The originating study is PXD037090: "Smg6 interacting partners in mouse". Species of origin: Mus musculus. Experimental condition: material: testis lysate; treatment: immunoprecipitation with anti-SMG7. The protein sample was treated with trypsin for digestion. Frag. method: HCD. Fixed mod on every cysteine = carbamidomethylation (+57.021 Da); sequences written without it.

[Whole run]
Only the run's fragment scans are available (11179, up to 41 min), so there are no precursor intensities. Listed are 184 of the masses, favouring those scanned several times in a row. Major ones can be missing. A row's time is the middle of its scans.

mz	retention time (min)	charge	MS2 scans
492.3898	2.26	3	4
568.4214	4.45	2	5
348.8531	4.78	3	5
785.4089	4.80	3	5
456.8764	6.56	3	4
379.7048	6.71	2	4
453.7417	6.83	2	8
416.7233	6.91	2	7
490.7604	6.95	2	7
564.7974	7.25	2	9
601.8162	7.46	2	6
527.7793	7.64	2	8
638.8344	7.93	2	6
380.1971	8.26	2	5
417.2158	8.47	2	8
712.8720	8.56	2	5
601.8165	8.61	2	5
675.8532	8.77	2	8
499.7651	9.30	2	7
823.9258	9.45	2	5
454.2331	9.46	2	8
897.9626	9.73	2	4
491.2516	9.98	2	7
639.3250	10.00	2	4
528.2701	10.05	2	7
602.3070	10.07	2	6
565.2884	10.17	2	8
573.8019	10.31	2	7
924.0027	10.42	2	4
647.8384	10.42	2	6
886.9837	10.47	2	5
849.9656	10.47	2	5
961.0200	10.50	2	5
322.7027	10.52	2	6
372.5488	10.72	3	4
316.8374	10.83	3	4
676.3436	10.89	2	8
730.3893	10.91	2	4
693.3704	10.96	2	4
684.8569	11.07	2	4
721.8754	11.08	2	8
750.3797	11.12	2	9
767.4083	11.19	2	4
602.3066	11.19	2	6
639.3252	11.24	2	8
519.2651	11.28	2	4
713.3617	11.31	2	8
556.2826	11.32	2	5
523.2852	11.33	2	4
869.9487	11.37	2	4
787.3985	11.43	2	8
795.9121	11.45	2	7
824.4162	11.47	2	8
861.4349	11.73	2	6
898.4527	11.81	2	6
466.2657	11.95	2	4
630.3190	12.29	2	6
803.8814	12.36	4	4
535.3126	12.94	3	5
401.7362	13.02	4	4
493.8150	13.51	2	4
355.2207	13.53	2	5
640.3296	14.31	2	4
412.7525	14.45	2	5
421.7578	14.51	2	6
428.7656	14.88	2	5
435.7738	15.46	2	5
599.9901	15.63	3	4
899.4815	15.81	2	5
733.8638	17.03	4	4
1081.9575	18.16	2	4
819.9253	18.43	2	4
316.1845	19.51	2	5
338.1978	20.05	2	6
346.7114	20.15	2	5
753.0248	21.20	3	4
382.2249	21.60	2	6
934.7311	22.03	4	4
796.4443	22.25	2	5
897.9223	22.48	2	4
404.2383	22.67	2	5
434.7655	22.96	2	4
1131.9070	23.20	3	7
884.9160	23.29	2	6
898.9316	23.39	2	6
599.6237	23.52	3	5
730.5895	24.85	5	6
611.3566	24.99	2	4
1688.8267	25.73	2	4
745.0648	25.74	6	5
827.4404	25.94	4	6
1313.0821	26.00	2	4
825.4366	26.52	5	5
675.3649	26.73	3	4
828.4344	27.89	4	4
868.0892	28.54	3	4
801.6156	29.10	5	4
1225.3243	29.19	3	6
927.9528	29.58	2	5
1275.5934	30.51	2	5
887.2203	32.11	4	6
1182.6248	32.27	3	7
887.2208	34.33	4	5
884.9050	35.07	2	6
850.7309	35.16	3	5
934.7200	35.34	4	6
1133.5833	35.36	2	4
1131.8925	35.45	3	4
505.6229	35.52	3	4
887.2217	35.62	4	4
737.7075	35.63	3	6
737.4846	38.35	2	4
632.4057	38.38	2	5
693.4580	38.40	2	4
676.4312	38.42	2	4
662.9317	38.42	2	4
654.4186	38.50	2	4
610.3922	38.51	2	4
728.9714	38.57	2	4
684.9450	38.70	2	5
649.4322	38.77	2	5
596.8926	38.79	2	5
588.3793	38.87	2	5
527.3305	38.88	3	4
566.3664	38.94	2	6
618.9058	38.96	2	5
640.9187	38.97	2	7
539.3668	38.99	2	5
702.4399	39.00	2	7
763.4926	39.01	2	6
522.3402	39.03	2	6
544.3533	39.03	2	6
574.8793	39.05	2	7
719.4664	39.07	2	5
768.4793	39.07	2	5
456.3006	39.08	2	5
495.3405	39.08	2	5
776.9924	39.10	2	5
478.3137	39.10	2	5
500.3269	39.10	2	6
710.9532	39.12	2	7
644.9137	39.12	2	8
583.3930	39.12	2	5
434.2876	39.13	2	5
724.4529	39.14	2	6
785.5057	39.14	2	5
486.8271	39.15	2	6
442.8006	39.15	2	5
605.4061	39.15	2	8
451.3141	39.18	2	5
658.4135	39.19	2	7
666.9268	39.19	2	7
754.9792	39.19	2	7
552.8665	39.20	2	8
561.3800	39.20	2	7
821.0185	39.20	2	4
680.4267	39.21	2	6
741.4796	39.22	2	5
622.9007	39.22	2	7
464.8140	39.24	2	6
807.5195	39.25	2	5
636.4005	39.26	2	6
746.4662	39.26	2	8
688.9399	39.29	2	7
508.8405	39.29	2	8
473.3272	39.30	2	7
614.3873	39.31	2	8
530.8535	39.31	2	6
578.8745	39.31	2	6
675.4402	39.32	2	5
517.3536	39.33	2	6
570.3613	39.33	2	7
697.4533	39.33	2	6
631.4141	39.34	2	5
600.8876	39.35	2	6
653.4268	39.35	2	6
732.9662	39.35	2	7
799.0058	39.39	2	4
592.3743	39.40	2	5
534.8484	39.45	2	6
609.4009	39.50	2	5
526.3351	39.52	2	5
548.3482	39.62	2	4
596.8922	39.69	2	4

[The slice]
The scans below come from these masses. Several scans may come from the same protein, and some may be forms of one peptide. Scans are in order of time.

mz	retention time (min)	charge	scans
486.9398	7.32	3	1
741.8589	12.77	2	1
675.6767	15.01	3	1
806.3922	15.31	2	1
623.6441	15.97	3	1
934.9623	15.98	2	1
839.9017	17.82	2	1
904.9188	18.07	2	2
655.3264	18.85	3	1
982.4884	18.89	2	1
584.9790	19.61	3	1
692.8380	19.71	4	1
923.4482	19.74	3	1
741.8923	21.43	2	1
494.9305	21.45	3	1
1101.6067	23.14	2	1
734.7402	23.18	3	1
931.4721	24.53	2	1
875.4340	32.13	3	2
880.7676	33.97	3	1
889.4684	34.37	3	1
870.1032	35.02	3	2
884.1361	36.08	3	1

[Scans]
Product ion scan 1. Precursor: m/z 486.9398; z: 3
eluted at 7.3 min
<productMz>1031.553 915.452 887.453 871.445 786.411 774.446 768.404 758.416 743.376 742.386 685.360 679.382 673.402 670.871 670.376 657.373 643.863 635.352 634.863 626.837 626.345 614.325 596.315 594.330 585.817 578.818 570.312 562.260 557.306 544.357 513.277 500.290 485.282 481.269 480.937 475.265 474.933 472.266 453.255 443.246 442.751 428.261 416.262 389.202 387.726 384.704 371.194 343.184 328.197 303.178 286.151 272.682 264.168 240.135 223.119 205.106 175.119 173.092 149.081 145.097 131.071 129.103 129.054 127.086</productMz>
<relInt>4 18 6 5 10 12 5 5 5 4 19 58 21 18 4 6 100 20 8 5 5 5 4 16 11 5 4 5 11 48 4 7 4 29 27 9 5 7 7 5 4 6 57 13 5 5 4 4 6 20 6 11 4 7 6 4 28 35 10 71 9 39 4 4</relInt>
What each peak is: 145.097 a2; 173.092 b2; 175.119 y1; 264.168 y4-17(2+); 272.682 y4(2+); 286.151 y2-17; 303.178 y2; 328.197 y5-18(2+); 343.184 b6(2+); 384.704 b7-18(2+); 387.726 y6(2+); 416.262 y3; 428.261 b4; 442.751 y7-18(2+); 443.246 y7-17(2+); 453.255 y11(3+); 480.937 precursor-18(3+); 481.269 precursor-17(3+); 513.277 b9-18(2+); 544.357 y4; 557.306 b5; 570.312 b10-17(2+); 578.818 b10(2+); 585.817 y9-17(2+); 594.330 y9(2+); 634.863 y10-18(2+); 635.352 y10-17(2+); 643.863 y10(2+); 657.373 a6; 670.376 y11-18(2+); 670.871 y11-17(2+); 673.402 y5; 679.382 y11(2+); 685.360 b6; 758.416 a7; 768.404 b7-18; 774.446 y6; 786.411 b7; 887.453 a8; 915.452 b8; 1031.553 y8
Plausible peptides:
  TAVREQTEKLQR: confident, 99%
Protein: RIKEN cDNA 4930407I10 gene (4930407I10Rik, D3Z5T8)

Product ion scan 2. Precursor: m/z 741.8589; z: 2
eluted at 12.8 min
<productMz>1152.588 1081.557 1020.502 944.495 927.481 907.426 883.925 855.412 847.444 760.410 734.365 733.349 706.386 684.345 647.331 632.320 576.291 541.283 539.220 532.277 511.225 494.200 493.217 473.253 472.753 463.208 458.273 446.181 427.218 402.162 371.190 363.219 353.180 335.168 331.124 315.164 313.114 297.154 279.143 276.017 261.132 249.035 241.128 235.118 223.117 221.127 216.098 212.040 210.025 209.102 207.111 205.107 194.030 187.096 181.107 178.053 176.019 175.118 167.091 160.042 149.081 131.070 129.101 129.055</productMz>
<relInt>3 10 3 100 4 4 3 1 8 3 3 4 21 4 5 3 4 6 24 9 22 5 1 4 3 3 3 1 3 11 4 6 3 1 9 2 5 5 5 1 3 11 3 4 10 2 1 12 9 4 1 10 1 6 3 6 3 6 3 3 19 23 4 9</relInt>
What each peak is: 175.118 y1; 181.107 internal-AH-28; 209.102 internal-AH; 216.098 internal-SQ; 235.118 internal-HP; 313.114 b3-18; 331.124 b3; 402.162 b4; 446.181 y3-17; 463.208 y3; 472.753 y8(2+); 511.225 a5; 532.277 y9-18(2+); 539.220 b5; 541.283 y9(2+); 576.291 y4; 632.320 y11-17(2+); 647.331 y5; 684.345 y12(2+); 733.349 precursor-17(2+); 760.410 y6; 847.444 y7; 907.426 b9; 944.495 y8; 1020.502 b10; 1081.557 y9; 1152.588 y10
Plausible peptides:
  DSQAHPSLAICQR: confident, 99%
Protein: RIKEN cDNA 4930407I10 gene (4930407I10Rik, D3Z5T8)

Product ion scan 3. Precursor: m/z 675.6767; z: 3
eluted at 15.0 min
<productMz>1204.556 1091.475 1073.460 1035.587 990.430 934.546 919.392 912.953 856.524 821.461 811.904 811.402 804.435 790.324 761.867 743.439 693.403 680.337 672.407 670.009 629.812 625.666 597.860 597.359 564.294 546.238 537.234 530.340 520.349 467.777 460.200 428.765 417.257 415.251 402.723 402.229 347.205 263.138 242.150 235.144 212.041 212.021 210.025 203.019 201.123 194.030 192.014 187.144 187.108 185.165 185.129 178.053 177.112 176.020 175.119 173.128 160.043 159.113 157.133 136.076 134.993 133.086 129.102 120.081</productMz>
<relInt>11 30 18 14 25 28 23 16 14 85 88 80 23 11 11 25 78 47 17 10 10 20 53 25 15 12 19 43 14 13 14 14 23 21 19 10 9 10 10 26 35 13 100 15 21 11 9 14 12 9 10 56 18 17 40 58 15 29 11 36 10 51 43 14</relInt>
What each peak is: 136.076 Y immonium; 173.128 a2; 175.119 y1; 201.123 b2; 242.150 internal-LQ; 347.205 y5(2+); 402.723 y6-17(2+); 417.257 y3; 460.200 b8(2+); 467.777 y7(2+); 530.340 y4; 537.234 b10-18(2+); 546.238 b10(2+); 693.403 y5; 804.435 y6-17; 821.461 y6; 912.953 y15(2+); 919.392 b8; 934.546 y7; 990.430 b9; 1035.587 y8; 1073.460 b10-18; 1091.475 b10; 1204.556 b11
Plausible peptides:
  TVGRECSEATLQYLNKR: confident, 99%
Protein: RIKEN cDNA 4930407I10 gene (4930407I10Rik, D3Z5T8)

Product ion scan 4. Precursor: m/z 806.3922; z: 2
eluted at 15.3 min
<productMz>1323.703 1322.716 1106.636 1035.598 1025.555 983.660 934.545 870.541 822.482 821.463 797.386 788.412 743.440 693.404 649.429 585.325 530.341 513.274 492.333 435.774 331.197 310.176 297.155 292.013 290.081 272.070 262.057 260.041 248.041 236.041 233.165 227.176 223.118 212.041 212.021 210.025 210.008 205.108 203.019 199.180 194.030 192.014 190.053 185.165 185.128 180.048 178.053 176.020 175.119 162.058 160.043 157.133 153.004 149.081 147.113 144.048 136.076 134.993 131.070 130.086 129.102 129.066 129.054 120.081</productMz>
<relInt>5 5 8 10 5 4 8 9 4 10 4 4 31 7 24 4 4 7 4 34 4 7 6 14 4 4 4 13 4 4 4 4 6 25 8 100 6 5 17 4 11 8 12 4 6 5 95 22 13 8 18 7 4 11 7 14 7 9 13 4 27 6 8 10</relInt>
Compared with scan 3, this peptide measures about 413.24 Da lighter. Recurring here: scan 3's y1, y4, y5, y6, y7 and y8.
What each peak is: 136.076 Y immonium; 175.119 y1; 272.070 b2-18; 290.081 b2; 530.341 y4; 693.404 y5; 797.386 precursor-18(2+); 821.463 y6; 934.545 y7; 1035.598 y8; 1106.636 y9; 1322.716 y11
Plausible peptides:
  ECSEATLQYLNKR: probable, 90%
Protein: RIKEN cDNA 4930407I10 gene (4930407I10Rik, D3Z5T8)

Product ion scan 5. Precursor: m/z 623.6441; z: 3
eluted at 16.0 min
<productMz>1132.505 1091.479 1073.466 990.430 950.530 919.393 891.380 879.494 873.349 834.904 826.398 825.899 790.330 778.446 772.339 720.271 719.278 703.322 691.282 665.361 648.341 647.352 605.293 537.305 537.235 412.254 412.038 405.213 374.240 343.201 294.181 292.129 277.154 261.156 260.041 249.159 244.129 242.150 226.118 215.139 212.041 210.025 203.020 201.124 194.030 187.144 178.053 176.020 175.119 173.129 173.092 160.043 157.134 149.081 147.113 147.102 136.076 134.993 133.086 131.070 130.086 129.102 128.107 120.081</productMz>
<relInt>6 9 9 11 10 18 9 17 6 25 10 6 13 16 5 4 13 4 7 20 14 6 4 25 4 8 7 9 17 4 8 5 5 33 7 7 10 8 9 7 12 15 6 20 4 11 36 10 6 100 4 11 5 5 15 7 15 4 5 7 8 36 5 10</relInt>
Compared with scan 3, this peptide measures about 156.10 Da lighter. Recurring here: scan 3's b2, b8, b9 and b10. Shifted by that mass: scan 3's y3 to 261.156 (y2 here), y4 to 374.240 (y3 here), y5 to 537.305 (y4 here), y6 to 665.361 (y5 here), y7 to 778.446 (y6 here).
What each peak is: 129.102 y1-18; 130.086 y1-17; 136.076 Y immonium; 147.113 y1; 173.092 internal-AT; 173.129 a2; 187.144 internal-TL-28; 201.124 b2; 215.139 internal-TL; 242.150 internal-LQ; 244.129 y2-17; 249.159 internal-YL-28; 261.156 y2; 277.154 internal-YL; 292.129 internal-QY; 374.240 y3; 405.213 internal-LQY; 537.235 b10-18(2+); 537.305 y4; 648.341 y5-17; 665.361 y5; 703.322 b6; 772.339 b7-18; 778.446 y6; 825.899 y14-18(2+); 826.398 y14-17(2+); 834.904 y14(2+); 879.494 y7; 919.393 b8; 950.530 y8; 990.430 b9; 1073.466 b10-18; 1091.479 b10
Plausible peptides:
  TVGRECSEATLQYLNK: confident, 99%
Protein: RIKEN cDNA 4930407I10 gene (4930407I10Rik, D3Z5T8)

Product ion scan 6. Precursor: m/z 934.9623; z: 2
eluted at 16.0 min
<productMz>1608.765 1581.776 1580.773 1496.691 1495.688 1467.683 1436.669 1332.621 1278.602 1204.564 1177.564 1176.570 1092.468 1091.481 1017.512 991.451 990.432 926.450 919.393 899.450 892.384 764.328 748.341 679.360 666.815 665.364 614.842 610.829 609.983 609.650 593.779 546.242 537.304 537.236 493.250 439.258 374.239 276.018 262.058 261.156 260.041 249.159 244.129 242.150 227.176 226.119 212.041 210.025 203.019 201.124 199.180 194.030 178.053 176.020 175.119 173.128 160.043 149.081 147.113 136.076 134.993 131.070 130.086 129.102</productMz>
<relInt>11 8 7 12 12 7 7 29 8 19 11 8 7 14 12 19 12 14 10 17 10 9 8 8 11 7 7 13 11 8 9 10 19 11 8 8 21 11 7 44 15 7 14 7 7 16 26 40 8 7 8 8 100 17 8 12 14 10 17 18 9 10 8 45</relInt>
The same neutral mass as scan 5, at another charge and at about the same time. Shared peaks include that scan's b8, b9, b10, y1, y2, y3, y4 and y5.
What each peak is: 129.102 y1-18; 130.086 y1-17; 136.076 Y immonium; 147.113 y1; 173.128 a2; 201.124 b2; 244.129 y2-17; 261.156 y2; 374.239 y3; 537.236 b10-18(2+); 537.304 y4; 546.242 b10(2+); 593.779 b11-18(2+); 665.364 y5; 666.815 b12(2+); 748.341 b13(2+); 919.393 b8; 926.450 precursor-17(2+); 990.432 b9; 1091.481 b10; 1176.570 a11; 1177.564 a11 iso1; 1204.564 b11; 1332.621 b12; 1467.683 a13; 1495.688 b13; 1496.691 b13 iso1; 1580.773 a14; 1581.776 a14 iso1; 1608.765 b14
Plausible peptides:
  TVGRECSEATLQYLNK: confident, 99%
Protein: RIKEN cDNA 4930407I10 gene (4930407I10Rik, D3Z5T8)

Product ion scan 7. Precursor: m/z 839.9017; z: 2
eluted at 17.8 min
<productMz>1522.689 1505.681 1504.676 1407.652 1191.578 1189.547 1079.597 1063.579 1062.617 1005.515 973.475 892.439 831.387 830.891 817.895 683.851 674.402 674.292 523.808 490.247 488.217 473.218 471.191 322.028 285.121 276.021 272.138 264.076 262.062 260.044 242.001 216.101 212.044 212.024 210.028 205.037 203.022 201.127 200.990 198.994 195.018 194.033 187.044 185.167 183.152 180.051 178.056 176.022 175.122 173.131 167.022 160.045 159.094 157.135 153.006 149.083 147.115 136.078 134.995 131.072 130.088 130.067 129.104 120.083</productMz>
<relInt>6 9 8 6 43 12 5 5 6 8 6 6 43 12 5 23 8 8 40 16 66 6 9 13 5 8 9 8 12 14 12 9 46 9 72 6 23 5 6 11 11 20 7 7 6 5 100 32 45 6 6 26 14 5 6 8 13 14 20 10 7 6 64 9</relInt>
What each peak is: 159.094 W immonium; 175.122 y1; 272.138 b2; 471.191 b4-17; 473.218 y3-17; 488.217 b4; 490.247 y3; 830.891 precursor-18(2+); 831.387 precursor-17(2+); 892.439 y7; 973.475 b9; 1005.515 y8; 1189.547 b11; 1191.578 y10; 1407.652 y12; 1504.676 b13; 1505.681 b13 iso1; 1522.689 y13
Plausible peptides:
  RDTDGEISVSEWER: probable, 90%
Protein: RIKEN cDNA 4930407I10 gene (4930407I10Rik, D3Z5T8)

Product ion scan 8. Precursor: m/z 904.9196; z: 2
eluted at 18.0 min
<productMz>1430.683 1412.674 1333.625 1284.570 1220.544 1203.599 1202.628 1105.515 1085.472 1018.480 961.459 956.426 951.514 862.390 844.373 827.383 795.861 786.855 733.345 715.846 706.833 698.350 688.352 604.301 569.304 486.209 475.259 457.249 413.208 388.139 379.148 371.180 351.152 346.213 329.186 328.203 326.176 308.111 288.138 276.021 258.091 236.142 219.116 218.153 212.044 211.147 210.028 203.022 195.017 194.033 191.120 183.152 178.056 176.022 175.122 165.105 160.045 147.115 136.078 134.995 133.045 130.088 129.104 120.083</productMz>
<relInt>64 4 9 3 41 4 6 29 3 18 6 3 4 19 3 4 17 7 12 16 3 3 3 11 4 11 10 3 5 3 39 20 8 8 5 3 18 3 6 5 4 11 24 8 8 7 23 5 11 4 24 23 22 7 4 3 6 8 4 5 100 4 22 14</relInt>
What each peak is: 120.083 F immonium; 129.104 y1-18; 130.088 y1-17; 133.045 C(cam) immonium; 147.115 y1; 183.152 internal-PI-28; 191.120 a2; 211.147 internal-PI; 218.153 y2; 219.116 b2; 308.111 internal-FC; 326.176 internal-PID; 328.203 y3-18; 329.186 y3-17; 346.213 y3; 351.152 a3; 371.180 internal-CPI; 379.148 b3; 388.139 internal-EEE; 413.208 internal-PIDS; 457.249 y4-18; 475.259 y4; 486.209 internal-CPID; 569.304 internal-PIDSGV; 604.301 y5; 706.833 y13-18(2+); 715.846 y13(2+); 733.345 y6; 786.855 y14-18(2+); 795.861 y14(2+); 844.373 y7-18; 862.390 y7; 961.459 y8; 1018.480 y9; 1105.515 y10; 1220.544 y11; 1333.625 y12; 1412.674 y13-18; 1430.683 y13
Plausible peptides:
  AFCPIDSGVEEEEQAK: probable, 90%
Protein: RIKEN cDNA 4930407I10 gene (4930407I10Rik, D3Z5T8)

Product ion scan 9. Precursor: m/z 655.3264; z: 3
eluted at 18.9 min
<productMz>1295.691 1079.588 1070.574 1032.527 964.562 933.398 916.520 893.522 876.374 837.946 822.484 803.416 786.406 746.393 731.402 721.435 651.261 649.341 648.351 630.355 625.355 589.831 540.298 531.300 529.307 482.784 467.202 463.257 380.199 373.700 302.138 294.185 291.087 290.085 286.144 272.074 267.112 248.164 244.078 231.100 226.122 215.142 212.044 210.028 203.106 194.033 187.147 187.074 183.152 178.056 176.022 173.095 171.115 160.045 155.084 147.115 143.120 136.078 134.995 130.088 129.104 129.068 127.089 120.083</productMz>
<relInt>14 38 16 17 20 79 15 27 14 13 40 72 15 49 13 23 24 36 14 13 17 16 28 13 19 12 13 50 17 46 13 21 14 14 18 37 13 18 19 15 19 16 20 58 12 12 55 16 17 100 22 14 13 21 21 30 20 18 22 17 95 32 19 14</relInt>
What each peak is: 129.104 y1-18; 130.088 y1-17; 147.115 y1; 248.164 y2; 272.074 b2-18; 290.085 b2; 373.700 y6(2+); 380.199 internal-LEH; 463.257 y4; 467.202 b8-18(2+); 648.351 y12(2+); 649.341 y5; 651.261 b5-18; 746.393 y6; 803.416 y7; 837.946 y15(2+); 876.374 b7-18; 933.398 b8-18; 1070.574 y10; 1295.691 y12
Plausible peptides:
  ECLEHPQGPLGPWSQTK: probable, 90%
Protein: RIKEN cDNA 4930407I10 gene (4930407I10Rik, D3Z5T8)

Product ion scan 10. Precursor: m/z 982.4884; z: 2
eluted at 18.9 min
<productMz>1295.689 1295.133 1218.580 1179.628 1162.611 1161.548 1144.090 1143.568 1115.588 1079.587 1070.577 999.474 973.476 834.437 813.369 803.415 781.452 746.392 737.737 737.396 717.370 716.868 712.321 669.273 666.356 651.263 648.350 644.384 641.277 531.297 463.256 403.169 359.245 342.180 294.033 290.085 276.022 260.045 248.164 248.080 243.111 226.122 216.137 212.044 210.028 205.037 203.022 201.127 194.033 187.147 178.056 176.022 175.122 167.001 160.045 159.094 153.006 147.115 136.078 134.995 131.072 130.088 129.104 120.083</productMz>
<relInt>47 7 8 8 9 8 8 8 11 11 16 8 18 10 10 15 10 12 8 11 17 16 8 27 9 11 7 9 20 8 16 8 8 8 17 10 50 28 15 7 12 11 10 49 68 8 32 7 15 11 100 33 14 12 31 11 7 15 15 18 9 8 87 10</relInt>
Same neutral mass as scan 9, at another charge and at about the same time. Shared peaks include scan 9's y1, y2, y4, y6, y7, y10, y12 and y12(2+).
What each peak is: 129.104 y1-18; 130.088 y1-17; 147.115 y1; 159.094 W immonium; 248.164 y2; 290.085 b2; 403.169 b3; 463.256 y4; 641.277 a5; 648.350 y12(2+); 651.263 b5-18; 669.273 b5; 746.392 y6; 803.415 y7; 973.476 precursor-18(2+); 1070.577 y10; 1161.548 b10; 1218.580 b11; 1295.689 y12
Plausible peptides:
  ECLEHPQGPLGPWSQTK: probable, 90%
Protein: RIKEN cDNA 4930407I10 gene (4930407I10Rik, D3Z5T8)

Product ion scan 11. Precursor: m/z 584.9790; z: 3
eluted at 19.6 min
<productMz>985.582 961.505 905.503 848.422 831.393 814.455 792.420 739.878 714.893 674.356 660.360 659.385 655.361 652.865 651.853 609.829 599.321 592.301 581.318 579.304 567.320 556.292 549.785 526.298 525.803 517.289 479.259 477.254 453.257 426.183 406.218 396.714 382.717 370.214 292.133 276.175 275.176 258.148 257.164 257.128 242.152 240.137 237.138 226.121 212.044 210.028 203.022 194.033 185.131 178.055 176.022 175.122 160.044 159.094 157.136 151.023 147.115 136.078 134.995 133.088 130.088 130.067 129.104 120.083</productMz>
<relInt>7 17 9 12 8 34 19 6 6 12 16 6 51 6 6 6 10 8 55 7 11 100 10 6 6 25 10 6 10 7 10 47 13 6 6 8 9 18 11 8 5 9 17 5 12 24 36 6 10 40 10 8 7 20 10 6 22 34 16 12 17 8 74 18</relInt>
What each peak is: 129.104 y1-18; 130.088 y1-17; 147.115 y1; 159.094 W immonium; 237.138 internal-VH; 242.152 internal-IQ; 257.128 internal-QQ; 257.164 y2-18; 258.148 y2-17; 275.176 y2; 370.214 internal-IQQ; 396.714 b7(2+); 406.218 y3; 453.257 b8(2+); 517.289 b9(2+); 549.785 y8(2+); 556.292 b5; 579.304 precursor-17(3+); 581.318 b10(2+); 592.301 y4; 599.321 y9(2+); 655.361 b6; 674.356 b11(2+); 739.878 b12(2+); 792.420 b7; 831.393 y6-17; 848.422 y6; 905.503 b8; 961.505 y7
Plausible peptides:
  NRGLDVHIQQWMQK: probable, 90%
Protein: RIKEN cDNA 4930407I10 gene (4930407I10Rik, D3Z5T8)

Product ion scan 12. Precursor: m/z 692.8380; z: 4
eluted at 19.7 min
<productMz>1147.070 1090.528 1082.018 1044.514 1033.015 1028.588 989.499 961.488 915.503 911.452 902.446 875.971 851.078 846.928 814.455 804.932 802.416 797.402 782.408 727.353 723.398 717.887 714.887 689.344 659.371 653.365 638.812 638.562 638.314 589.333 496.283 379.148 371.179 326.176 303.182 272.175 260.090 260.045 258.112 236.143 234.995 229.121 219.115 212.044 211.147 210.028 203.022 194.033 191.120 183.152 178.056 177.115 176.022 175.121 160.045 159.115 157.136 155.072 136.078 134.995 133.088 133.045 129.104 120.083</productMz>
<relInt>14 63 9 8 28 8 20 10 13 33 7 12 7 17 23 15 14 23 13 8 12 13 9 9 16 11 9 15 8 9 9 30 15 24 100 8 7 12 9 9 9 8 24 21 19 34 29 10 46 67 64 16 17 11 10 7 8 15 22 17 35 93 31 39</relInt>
What each peak is: 120.083 F immonium; 133.045 C(cam) immonium; 136.078 Y immonium; 175.121 y1; 183.152 internal-PI-28; 191.120 a2; 211.147 internal-PI; 219.115 b2; 229.121 internal-ID; 258.112 internal-EQ; 260.090 internal-DSG; 303.182 y2; 326.176 internal-PID; 371.179 internal-CPI; 379.148 b3; 589.333 y10(2+); 638.314 y22(4+); 638.562 y22(4+) iso1; 638.812 y22(4+) iso2; 653.365 y11(2+); 717.887 y12(2+); 727.353 y19(3+); 782.408 y13(2+); 797.402 y21(3+); 846.928 y14(2+); 902.446 y15-18(2+); 911.452 y15(2+); 989.499 y17(2+); 1033.015 y18(2+); 1082.018 y19-17(2+); 1090.528 y19(2+); 1147.070 y20(2+)
Plausible peptides:
  AFCPIDSGVEEEEQAKALGYRDQR: probable, 90%
Protein: RIKEN cDNA 4930407I10 gene (4930407I10Rik, D3Z5T8)

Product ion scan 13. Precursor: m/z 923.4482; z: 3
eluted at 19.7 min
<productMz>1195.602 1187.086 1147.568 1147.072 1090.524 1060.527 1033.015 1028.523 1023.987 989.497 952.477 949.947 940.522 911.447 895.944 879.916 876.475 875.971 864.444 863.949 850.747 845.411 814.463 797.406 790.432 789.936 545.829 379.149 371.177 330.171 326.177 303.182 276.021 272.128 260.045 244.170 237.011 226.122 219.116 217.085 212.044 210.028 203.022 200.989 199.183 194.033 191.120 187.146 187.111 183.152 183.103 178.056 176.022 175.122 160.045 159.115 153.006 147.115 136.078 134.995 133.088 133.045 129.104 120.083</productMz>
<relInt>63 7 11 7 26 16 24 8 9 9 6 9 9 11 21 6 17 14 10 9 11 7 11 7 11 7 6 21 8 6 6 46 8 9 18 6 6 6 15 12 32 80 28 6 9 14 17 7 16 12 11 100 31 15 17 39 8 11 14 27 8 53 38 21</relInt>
Same neutral mass as scan 12, at another charge and at about the same time. Shared peaks include scan 12's y1, y2, y15(2+), y17(2+), y18(2+), y19(2+), y20(2+) and y21(3+).
What each peak is: 120.083 F immonium; 133.045 C(cam) immonium; 136.078 Y immonium; 175.122 y1; 191.120 a2; 219.116 b2; 303.182 y2; 326.177 internal-PID; 371.177 internal-CPI; 379.149 b3; 797.406 y21(3+); 850.747 y22(3+); 911.447 y15(2+); 952.477 y16-17(2+); 989.497 y17(2+); 1033.015 y18(2+); 1090.524 y19(2+); 1147.072 y20(2+); 1147.568 y20(2+) iso1; 1187.086 y21-17(2+); 1195.602 y21(2+)
Plausible peptides:
  AFCPIDSGVEEEEQAKALGYRDQR: probable, 90%
Protein: RIKEN cDNA 4930407I10 gene (4930407I10Rik, D3Z5T8)

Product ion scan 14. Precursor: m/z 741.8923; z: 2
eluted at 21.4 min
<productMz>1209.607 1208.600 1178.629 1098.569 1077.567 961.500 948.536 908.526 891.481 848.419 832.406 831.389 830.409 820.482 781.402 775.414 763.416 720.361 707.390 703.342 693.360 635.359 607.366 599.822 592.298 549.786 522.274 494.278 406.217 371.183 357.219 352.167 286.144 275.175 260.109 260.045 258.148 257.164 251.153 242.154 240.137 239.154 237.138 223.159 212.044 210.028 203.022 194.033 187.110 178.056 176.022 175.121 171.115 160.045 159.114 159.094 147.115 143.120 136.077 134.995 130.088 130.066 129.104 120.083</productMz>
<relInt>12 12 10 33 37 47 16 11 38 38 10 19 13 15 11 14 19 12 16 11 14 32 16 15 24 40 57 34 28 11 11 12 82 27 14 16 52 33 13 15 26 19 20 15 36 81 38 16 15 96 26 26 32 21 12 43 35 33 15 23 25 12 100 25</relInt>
Compared with scan 11, this peptide measures about 270.15 Da lighter. Recurring here: that scan's y1, y2, y3, y4, y6, y7 and y8(2+). Moved by the same mass: scan 11's b5 to 286.144 (b3 here), b7 to 522.274 (b5 here), b8 to 635.359 (b6 here).
What each peak is: 129.104 y1-18; 130.088 y1-17; 143.120 a2; 147.115 y1; 159.094 W immonium; 171.115 b2; 223.159 internal-HI-28; 237.138 internal-VH; 242.154 internal-IQ; 251.153 internal-HI; 257.164 y2-18; 258.148 a3; 260.109 internal-MQ; 275.175 y2; 286.144 b3; 352.167 internal-DVH; 406.217 y3; 494.278 a5; 522.274 b5; 549.786 y8(2+); 592.298 y4; 607.366 a6; 635.359 b6; 720.361 y5; 763.416 b7; 831.389 y6-17; 848.419 y6; 891.481 b8; 961.500 y7; 1077.567 b9; 1098.569 y8; 1208.600 b10; 1209.607 b10 iso1
Plausible peptides:
  GLDVHIQQWMQK: probable, 90%
Protein: RIKEN cDNA 4930407I10 gene (4930407I10Rik, D3Z5T8)

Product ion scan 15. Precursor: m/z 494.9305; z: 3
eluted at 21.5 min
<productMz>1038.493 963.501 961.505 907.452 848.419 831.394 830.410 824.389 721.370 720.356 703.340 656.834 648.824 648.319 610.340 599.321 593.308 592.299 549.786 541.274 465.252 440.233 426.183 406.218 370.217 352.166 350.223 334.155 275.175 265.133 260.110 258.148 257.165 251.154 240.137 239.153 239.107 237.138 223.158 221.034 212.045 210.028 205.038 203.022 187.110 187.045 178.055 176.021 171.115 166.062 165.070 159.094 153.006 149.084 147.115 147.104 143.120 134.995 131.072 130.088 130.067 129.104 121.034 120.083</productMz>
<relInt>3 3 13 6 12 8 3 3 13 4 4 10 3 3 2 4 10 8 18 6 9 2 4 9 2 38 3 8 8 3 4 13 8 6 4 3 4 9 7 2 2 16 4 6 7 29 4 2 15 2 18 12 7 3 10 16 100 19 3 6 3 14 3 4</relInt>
Same neutral mass as scan 14, in a different charge state and at about the same time. Shared peaks include scan 14's y1, y2, y3, y4, y5, y6, y7 and y8(2+).
What each peak is: 129.104 y1-18; 130.088 y1-17; 143.120 a2; 147.115 y1; 159.094 W immonium; 171.115 b2; 223.158 internal-HI-28; 237.138 internal-VH; 251.154 internal-HI; 257.165 y2-18; 258.148 a3; 260.110 internal-MQ; 275.175 y2; 350.223 internal-VHI; 352.166 y5-17(2+); 406.218 y3; 465.252 internal-LDVH; 541.274 y8-17(2+); 549.786 y8(2+); 592.299 y4; 599.321 y9(2+); 648.319 y10-17(2+); 648.824 y10-17(2+) iso1; 656.834 y10(2+); 703.340 y5-17; 720.356 y5; 831.394 y6-17; 848.419 y6; 961.505 y7
Plausible peptides:
  GLDVHIQQWMQK: probable, 90%
Protein: RIKEN cDNA 4930407I10 gene (4930407I10Rik, D3Z5T8)

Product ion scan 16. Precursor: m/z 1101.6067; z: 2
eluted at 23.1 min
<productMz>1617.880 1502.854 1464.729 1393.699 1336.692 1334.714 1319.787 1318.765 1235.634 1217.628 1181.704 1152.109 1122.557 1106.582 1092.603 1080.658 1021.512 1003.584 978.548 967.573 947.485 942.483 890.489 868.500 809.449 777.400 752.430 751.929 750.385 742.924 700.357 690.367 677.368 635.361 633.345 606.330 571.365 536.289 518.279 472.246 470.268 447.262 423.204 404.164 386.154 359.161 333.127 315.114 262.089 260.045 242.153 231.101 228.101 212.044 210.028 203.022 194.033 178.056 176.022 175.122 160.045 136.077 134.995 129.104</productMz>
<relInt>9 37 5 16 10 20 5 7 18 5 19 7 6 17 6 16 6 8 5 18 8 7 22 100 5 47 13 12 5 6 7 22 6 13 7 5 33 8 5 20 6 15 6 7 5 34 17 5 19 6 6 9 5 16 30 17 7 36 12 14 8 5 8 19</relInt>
What each peak is: 175.122 y1; 231.101 b2; 242.153 internal-QL; 359.161 b3; 423.204 internal-PSHT; 470.268 internal-QLLD; 472.246 b4; 536.289 internal-PSHTL; 571.365 y5; 635.361 internal-PSHTLV; 700.357 b6; 742.924 y14-18(2+); 751.929 y14(2+); 752.430 y14(2+) iso1; 809.449 y15(2+); 868.500 y8; 967.573 y9; 1021.512 b9; 1080.658 y10; 1092.603 precursor-18(2+); 1122.557 b10; 1181.704 y11; 1217.628 b11-18; 1235.634 b11; 1318.765 y12; 1334.714 b12; 1502.854 y14; 1617.880 y15
Plausible peptides:
  TEQLLDPSHTLVPAEPVSLR: probable, 90%
Protein: RIKEN cDNA 4930407I10 gene (4930407I10Rik, D3Z5T8)

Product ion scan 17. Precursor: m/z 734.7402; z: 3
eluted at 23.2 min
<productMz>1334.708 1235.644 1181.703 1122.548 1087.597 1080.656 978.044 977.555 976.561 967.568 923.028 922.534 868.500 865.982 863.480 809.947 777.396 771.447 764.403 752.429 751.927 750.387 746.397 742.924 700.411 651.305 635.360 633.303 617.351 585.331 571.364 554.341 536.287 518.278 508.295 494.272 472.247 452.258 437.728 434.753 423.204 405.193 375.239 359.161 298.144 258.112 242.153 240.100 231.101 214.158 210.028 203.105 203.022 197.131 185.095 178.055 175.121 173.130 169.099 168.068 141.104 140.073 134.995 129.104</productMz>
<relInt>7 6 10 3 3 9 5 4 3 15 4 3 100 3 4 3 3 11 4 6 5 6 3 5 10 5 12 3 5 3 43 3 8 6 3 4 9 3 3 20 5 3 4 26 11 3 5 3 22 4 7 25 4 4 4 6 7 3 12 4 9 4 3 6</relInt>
The same neutral mass as scan 16, at another charge and at about the same time. Shared peaks include that scan's b12, y1, y5, y8, y9, y10, y11 and y14(2+).
What each peak is: 141.104 internal-PA-28; 169.099 internal-PA; 175.121 y1; 185.095 internal-PS; 197.131 internal-VP; 203.105 a2; 214.158 internal-QL-28; 231.101 b2; 240.100 internal-EQ-18; 242.153 internal-QL; 258.112 internal-EQ; 298.144 internal-PAE; 359.161 b3; 375.239 y3; 423.204 internal-PSHT; 434.753 y8(2+); 472.247 b4; 536.287 internal-PSHTL; 554.341 y5-17; 571.364 y5; 585.331 b5; 635.360 internal-PSHTLV; 700.411 y6; 742.924 y14-18(2+); 751.927 y14(2+); 752.429 y14(2+) iso1; 771.447 y7; 865.982 y16(2+); 868.500 y8; 922.534 y17(2+); 923.028 y17(2+) iso1; 967.568 y9; 977.555 y18-18(2+); 978.044 y18-17(2+); 1080.656 y10; 1122.548 b10; 1181.703 y11; 1235.644 b11; 1334.708 b12
Plausible peptides:
  TEQLLDPSHTLVPAEPVSLR: probable, 90%
Protein: RIKEN cDNA 4930407I10 gene (4930407I10Rik, D3Z5T8)

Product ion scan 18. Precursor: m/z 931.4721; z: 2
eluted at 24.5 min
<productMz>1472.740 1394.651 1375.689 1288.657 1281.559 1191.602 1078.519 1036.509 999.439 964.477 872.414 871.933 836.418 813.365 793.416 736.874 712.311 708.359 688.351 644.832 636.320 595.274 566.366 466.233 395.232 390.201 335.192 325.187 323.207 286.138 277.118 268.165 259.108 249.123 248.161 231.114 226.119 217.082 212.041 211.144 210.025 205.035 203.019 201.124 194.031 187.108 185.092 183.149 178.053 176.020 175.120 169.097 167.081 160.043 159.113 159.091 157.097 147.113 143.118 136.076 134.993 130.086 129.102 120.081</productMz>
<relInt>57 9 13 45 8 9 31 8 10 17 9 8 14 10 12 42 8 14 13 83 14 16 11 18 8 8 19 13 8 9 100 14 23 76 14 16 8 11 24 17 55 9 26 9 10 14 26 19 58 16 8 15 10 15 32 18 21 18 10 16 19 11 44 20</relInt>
What each peak is: 120.081 F immonium; 129.102 y1-18; 130.086 y1-17; 147.113 y1; 157.097 internal-PS-28; 167.081 internal-PS-18; 183.149 internal-LP-28; 185.092 internal-PS; 211.144 internal-LP; 248.161 y2; 249.123 a2; 259.108 b2-18; 277.118 b2; 325.187 internal-PLN; 335.192 y3; 390.201 b3; 395.232 internal-LPSP; 466.233 y4; 595.274 y5; 636.320 y11-17(2+); 644.832 y11(2+); 688.351 y12(2+); 708.359 y6; 736.874 y13(2+); 793.416 y14(2+); 836.418 y7; 964.477 y8; 1078.519 y9; 1191.602 y10; 1288.657 y11; 1375.689 y12; 1472.740 y13
Plausible peptides:
  EFLPSPLNQQLEMSTK: confident, 99%
Protein: RIKEN cDNA 4930407I10 gene (4930407I10Rik, D3Z5T8)

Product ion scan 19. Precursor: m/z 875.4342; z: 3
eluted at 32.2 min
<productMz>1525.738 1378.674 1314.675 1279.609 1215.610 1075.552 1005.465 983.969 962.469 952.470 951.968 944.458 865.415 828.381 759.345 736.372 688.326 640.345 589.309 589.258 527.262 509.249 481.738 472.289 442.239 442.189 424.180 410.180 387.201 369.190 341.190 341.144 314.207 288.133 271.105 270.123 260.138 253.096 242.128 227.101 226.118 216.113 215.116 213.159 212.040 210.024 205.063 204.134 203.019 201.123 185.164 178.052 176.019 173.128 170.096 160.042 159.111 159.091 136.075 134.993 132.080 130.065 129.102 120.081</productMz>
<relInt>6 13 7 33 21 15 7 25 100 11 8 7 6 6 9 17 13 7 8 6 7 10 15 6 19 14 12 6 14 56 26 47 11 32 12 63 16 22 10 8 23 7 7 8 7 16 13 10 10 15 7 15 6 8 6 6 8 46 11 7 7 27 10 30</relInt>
What each peak is: 120.081 F immonium; 129.102 y1-18; 159.091 W immonium; 173.128 internal-TV-28; 185.164 internal-VL-28; 201.123 internal-TV; 204.134 y2; 205.063 internal-GM[+15.9949]; 213.159 internal-VL; 226.118 internal-PQ; 227.101 internal-PE; 260.138 a2; 270.123 b2-18; 288.133 b2; 314.207 internal-TVL; 341.144 internal-PQD; 341.190 y3; 369.190 b3-18; 387.201 b3; 442.189 internal-PQDT; 442.239 y4; 481.738 y8(2+); 589.258 internal-PQDTF; 589.309 y5; 640.345 b6-18; 688.326 internal-PQDTFV; 736.372 y6; 759.345 internal-PEFFTH; 865.415 y7; 944.458 y8-18; 951.968 y17-64(2+); 952.470 y17-64(2+) iso1; 962.469 y8; 983.969 y17(2+); 1075.552 y9; 1215.610 y11-64; 1279.609 y11; 1314.675 y12-64; 1378.674 y12; 1525.738 y13
Plausible peptides:
  WTVLSAPQDTFVGM[+15.9949]IPEFFTHGK: confident, 99%
Protein: RIKEN cDNA 4930407I10 gene (4930407I10Rik, D3Z5T8)

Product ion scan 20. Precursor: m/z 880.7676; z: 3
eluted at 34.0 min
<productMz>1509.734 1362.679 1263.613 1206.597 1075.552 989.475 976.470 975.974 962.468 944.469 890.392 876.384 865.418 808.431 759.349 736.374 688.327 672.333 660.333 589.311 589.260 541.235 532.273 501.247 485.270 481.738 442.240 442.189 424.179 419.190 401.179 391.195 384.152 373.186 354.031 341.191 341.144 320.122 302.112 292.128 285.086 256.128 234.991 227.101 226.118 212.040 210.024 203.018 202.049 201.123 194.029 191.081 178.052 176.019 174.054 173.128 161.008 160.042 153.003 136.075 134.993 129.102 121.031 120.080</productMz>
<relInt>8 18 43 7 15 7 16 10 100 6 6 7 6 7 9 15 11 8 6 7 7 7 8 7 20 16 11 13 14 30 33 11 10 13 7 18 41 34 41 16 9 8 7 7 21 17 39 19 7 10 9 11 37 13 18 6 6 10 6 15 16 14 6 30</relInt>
Against scan 19, the neutral mass is about 16.00 Da heavier. The peaks in common include scan 19's y3, y4, y5, y6, y7, y8, y8(2+) and y9.
What each peak is: 120.080 F immonium; 129.102 y1-18; 173.128 internal-TV-28; 191.081 a1; 201.123 internal-TV; 226.118 internal-PQ; 227.101 internal-PE; 256.128 internal-SAP; 292.128 a2; 302.112 b2-18; 320.122 b2; 341.144 internal-PQD; 341.191 y3; 391.195 a3; 401.179 b3-18; 419.190 b3; 442.189 internal-PQDT; 442.240 y4; 481.738 y8(2+); 532.273 b4; 589.260 internal-PQDTF; 589.311 y5; 672.333 b6-18; 688.327 internal-PQDTFV; 736.374 y6; 865.418 y7; 962.468 y8; 975.974 y17(2+); 976.470 y17(2+) iso1; 1075.552 y9; 1206.597 y10; 1263.613 y11; 1362.679 y12
Plausible peptides:
  W[+31.9898]TVLSAPQDTFVGMIPEFFTHGK: probable, 90%
Protein: RIKEN cDNA 4930407I10 gene (4930407I10Rik, D3Z5T8)

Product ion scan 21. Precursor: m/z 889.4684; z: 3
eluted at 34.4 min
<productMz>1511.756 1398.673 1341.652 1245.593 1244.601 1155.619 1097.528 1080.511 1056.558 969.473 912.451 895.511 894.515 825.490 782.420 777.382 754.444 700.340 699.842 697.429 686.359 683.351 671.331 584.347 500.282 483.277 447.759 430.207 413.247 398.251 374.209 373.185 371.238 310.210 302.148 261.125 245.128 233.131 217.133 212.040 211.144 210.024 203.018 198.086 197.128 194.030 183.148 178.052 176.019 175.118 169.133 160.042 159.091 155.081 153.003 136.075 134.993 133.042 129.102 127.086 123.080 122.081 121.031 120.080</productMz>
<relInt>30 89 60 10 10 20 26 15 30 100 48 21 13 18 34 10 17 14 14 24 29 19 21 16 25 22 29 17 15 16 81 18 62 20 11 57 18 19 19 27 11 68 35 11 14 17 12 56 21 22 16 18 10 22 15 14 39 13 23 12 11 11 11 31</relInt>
What each peak is: 120.080 F immonium; 127.086 internal-GP-28; 133.042 C(cam) immonium; 155.081 internal-GP; 159.091 W immonium; 175.118 y1; 183.148 internal-LP-28; 197.128 b2-64; 211.144 internal-LP; 217.133 internal-PF-28; 233.131 a2; 245.128 internal-PF; 261.125 b2; 302.148 internal-GPF; 310.210 b3-64; 371.238 y3; 373.185 internal-PFQ; 374.209 b3; 430.207 internal-GPFQ; 500.282 y4; 584.347 b5; 671.331 y11(2+); 686.359 y5; 697.429 b6; 699.842 y12(2+); 700.340 y12(2+) iso1; 754.444 b7; 825.490 b8; 912.451 y7; 969.473 y8; 1056.558 b10; 1080.511 y9-17; 1097.528 y9; 1155.619 b11; 1244.601 y10; 1341.652 y11; 1398.673 y12; 1511.756 y13
Plausible peptides:
  M[+15.9949]LLPLLGACAVIGPFQGPEWEPVR: confident, 99%
Protein: RIKEN cDNA 4930407I10 gene (4930407I10Rik, D3Z5T8)

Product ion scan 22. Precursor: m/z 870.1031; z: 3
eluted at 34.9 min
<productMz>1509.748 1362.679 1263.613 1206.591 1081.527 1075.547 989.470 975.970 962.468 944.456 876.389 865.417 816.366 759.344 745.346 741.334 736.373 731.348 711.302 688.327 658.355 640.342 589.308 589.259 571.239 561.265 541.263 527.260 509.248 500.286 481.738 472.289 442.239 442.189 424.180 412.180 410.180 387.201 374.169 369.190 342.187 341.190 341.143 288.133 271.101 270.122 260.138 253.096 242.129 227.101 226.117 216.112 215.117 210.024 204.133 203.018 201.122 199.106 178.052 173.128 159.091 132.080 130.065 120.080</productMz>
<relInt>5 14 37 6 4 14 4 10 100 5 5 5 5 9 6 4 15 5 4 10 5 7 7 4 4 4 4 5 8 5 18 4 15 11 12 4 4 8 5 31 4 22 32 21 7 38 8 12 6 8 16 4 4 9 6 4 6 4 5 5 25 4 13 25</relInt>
Against scan 19, this peptide measures about 15.99 Da lighter. Recurring here: that scan's y3, y4, y5, y6, y7, y8, y8(2+) and y9. Moved by the same mass, divided by the ion's charge: that scan's y11 to 1263.613, y12 to 1362.679, y13 to 1509.748, y17(2+) to 975.970.
What each peak is: 120.080 F immonium; 159.091 W immonium; 173.128 internal-TV-28; 199.106 internal-PE-28; 201.122 internal-TV; 204.133 y2; 226.117 internal-PQ; 227.101 internal-PE; 260.138 a2; 270.122 b2-18; 288.133 b2; 341.143 internal-PQD; 341.190 y3; 369.190 b3-18; 374.169 internal-PEF; 387.201 b3; 412.180 internal-APQD; 442.189 internal-PQDT; 442.239 y4; 472.289 a4; 481.738 y8(2+); 500.286 b4; 589.259 internal-PQDTF; 589.308 y5; 640.342 b6-18; 658.355 b6; 688.327 internal-PQDTFV; 736.373 y6; 759.344 internal-PEFFTH; 865.417 y7; 944.456 y8-18; 962.468 y8; 975.970 y17(2+); 1075.547 y9; 1081.527 b10-18; 1206.591 y10; 1263.613 y11; 1362.679 y12; 1509.748 y13
Plausible peptides:
  WTVLSAPQDTFVGMIPEFFTHGK: confident, 99%
Protein: RIKEN cDNA 4930407I10 gene (4930407I10Rik, D3Z5T8)

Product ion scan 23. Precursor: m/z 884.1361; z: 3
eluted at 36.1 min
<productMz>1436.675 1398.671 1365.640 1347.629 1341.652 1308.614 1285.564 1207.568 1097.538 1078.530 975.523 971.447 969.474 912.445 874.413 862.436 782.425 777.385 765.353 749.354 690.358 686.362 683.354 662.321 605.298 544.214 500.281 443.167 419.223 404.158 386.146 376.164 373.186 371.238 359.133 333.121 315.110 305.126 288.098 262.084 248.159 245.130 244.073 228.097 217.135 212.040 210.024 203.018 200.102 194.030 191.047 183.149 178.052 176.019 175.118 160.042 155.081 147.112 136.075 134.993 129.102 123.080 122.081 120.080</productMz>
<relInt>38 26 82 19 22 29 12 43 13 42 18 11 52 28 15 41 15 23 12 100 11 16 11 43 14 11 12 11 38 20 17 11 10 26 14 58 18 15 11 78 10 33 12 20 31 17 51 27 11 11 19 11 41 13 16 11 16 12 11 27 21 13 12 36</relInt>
Against scan 21, the neutral mass is about 16.00 Da lighter. Recurring here: scan 21's y3, y4, y5, y7, y8, y9, y11 and y12. Moved by the same mass: scan 21's b2 to 245.130.
What each peak is: 120.080 F immonium; 175.118 y1; 217.135 a2; 245.130 b2; 371.238 y3; 373.186 internal-PFQ; 500.281 y4; 662.321 y11-18(2+); 686.362 y5; 912.445 y7; 969.474 y8; 1097.538 y9; 1341.652 y11; 1398.671 y12
Plausible peptides:
  MLLPLLGACAVIGPFQGPEWEPVR: probable, 90%
Protein: RIKEN cDNA 4930407I10 gene (4930407I10Rik, D3Z5T8)

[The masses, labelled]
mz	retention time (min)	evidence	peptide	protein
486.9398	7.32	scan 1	TAVREQTEKLQR	RIKEN cDNA 4930407I10 gene (D3Z5T8)
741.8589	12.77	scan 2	DSQAHPSLAICQR	RIKEN cDNA 4930407I10 gene (D3Z5T8)
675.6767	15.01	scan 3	TVGRECSEATLQYLNKR	RIKEN cDNA 4930407I10 gene (D3Z5T8)
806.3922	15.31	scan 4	ECSEATLQYLNKR	RIKEN cDNA 4930407I10 gene (D3Z5T8)
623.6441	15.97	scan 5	TVGRECSEATLQYLNK	RIKEN cDNA 4930407I10 gene (D3Z5T8)
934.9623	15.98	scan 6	TVGRECSEATLQYLNK	RIKEN cDNA 4930407I10 gene (D3Z5T8)
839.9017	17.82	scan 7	RDTDGEISVSEWER	RIKEN cDNA 4930407I10 gene (D3Z5T8)
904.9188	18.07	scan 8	AFCPIDSGVEEEEQAK	RIKEN cDNA 4930407I10 gene (D3Z5T8)
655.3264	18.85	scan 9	ECLEHPQGPLGPWSQTK	RIKEN cDNA 4930407I10 gene (D3Z5T8)
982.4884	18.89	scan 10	ECLEHPQGPLGPWSQTK	RIKEN cDNA 4930407I10 gene (D3Z5T8)
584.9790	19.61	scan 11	NRGLDVHIQQWMQK	RIKEN cDNA 4930407I10 gene (D3Z5T8)
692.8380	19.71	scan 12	AFCPIDSGVEEEEQAKALGYRDQR	RIKEN cDNA 4930407I10 gene (D3Z5T8)
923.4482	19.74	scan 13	AFCPIDSGVEEEEQAKALGYRDQR	RIKEN cDNA 4930407I10 gene (D3Z5T8)
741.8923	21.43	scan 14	GLDVHIQQWMQK	RIKEN cDNA 4930407I10 gene (D3Z5T8)
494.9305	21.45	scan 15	GLDVHIQQWMQK	RIKEN cDNA 4930407I10 gene (D3Z5T8)
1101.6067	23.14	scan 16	TEQLLDPSHTLVPAEPVSLR	RIKEN cDNA 4930407I10 gene (D3Z5T8)
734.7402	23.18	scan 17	TEQLLDPSHTLVPAEPVSLR	RIKEN cDNA 4930407I10 gene (D3Z5T8)
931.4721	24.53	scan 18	EFLPSPLNQQLEMSTK	RIKEN cDNA 4930407I10 gene (D3Z5T8)
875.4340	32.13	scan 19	WTVLSAPQDTFVGM[+15.9949]IPEFFTHGK	RIKEN cDNA 4930407I10 gene (D3Z5T8)
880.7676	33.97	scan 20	W[+31.9898]TVLSAPQDTFVGMIPEFFTHGK	RIKEN cDNA 4930407I10 gene (D3Z5T8)
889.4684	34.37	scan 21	M[+15.9949]LLPLLGACAVIGPFQGPEWEPVR	RIKEN cDNA 4930407I10 gene (D3Z5T8)
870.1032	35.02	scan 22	WTVLSAPQDTFVGMIPEFFTHGK	RIKEN cDNA 4930407I10 gene (D3Z5T8)
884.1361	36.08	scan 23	MLLPLLGACAVIGPFQGPEWEPVR	RIKEN cDNA 4930407I10 gene (D3Z5T8)

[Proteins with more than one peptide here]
- Scans 1, 2, 3, 4, 5, 6, 7, 8, 9, 10, 11, 12, 13, 14, 15, 16, 17, 18, 19, 20, 21, 22 and 23: 15 peptides of RIKEN cDNA 4930407I10 gene (4930407I10Rik, D3Z5T8). These scans cover residues 1-24, 76-112, 180-212, 237-286, 301-324, 328-341 and 347-358 of its 1512 residues.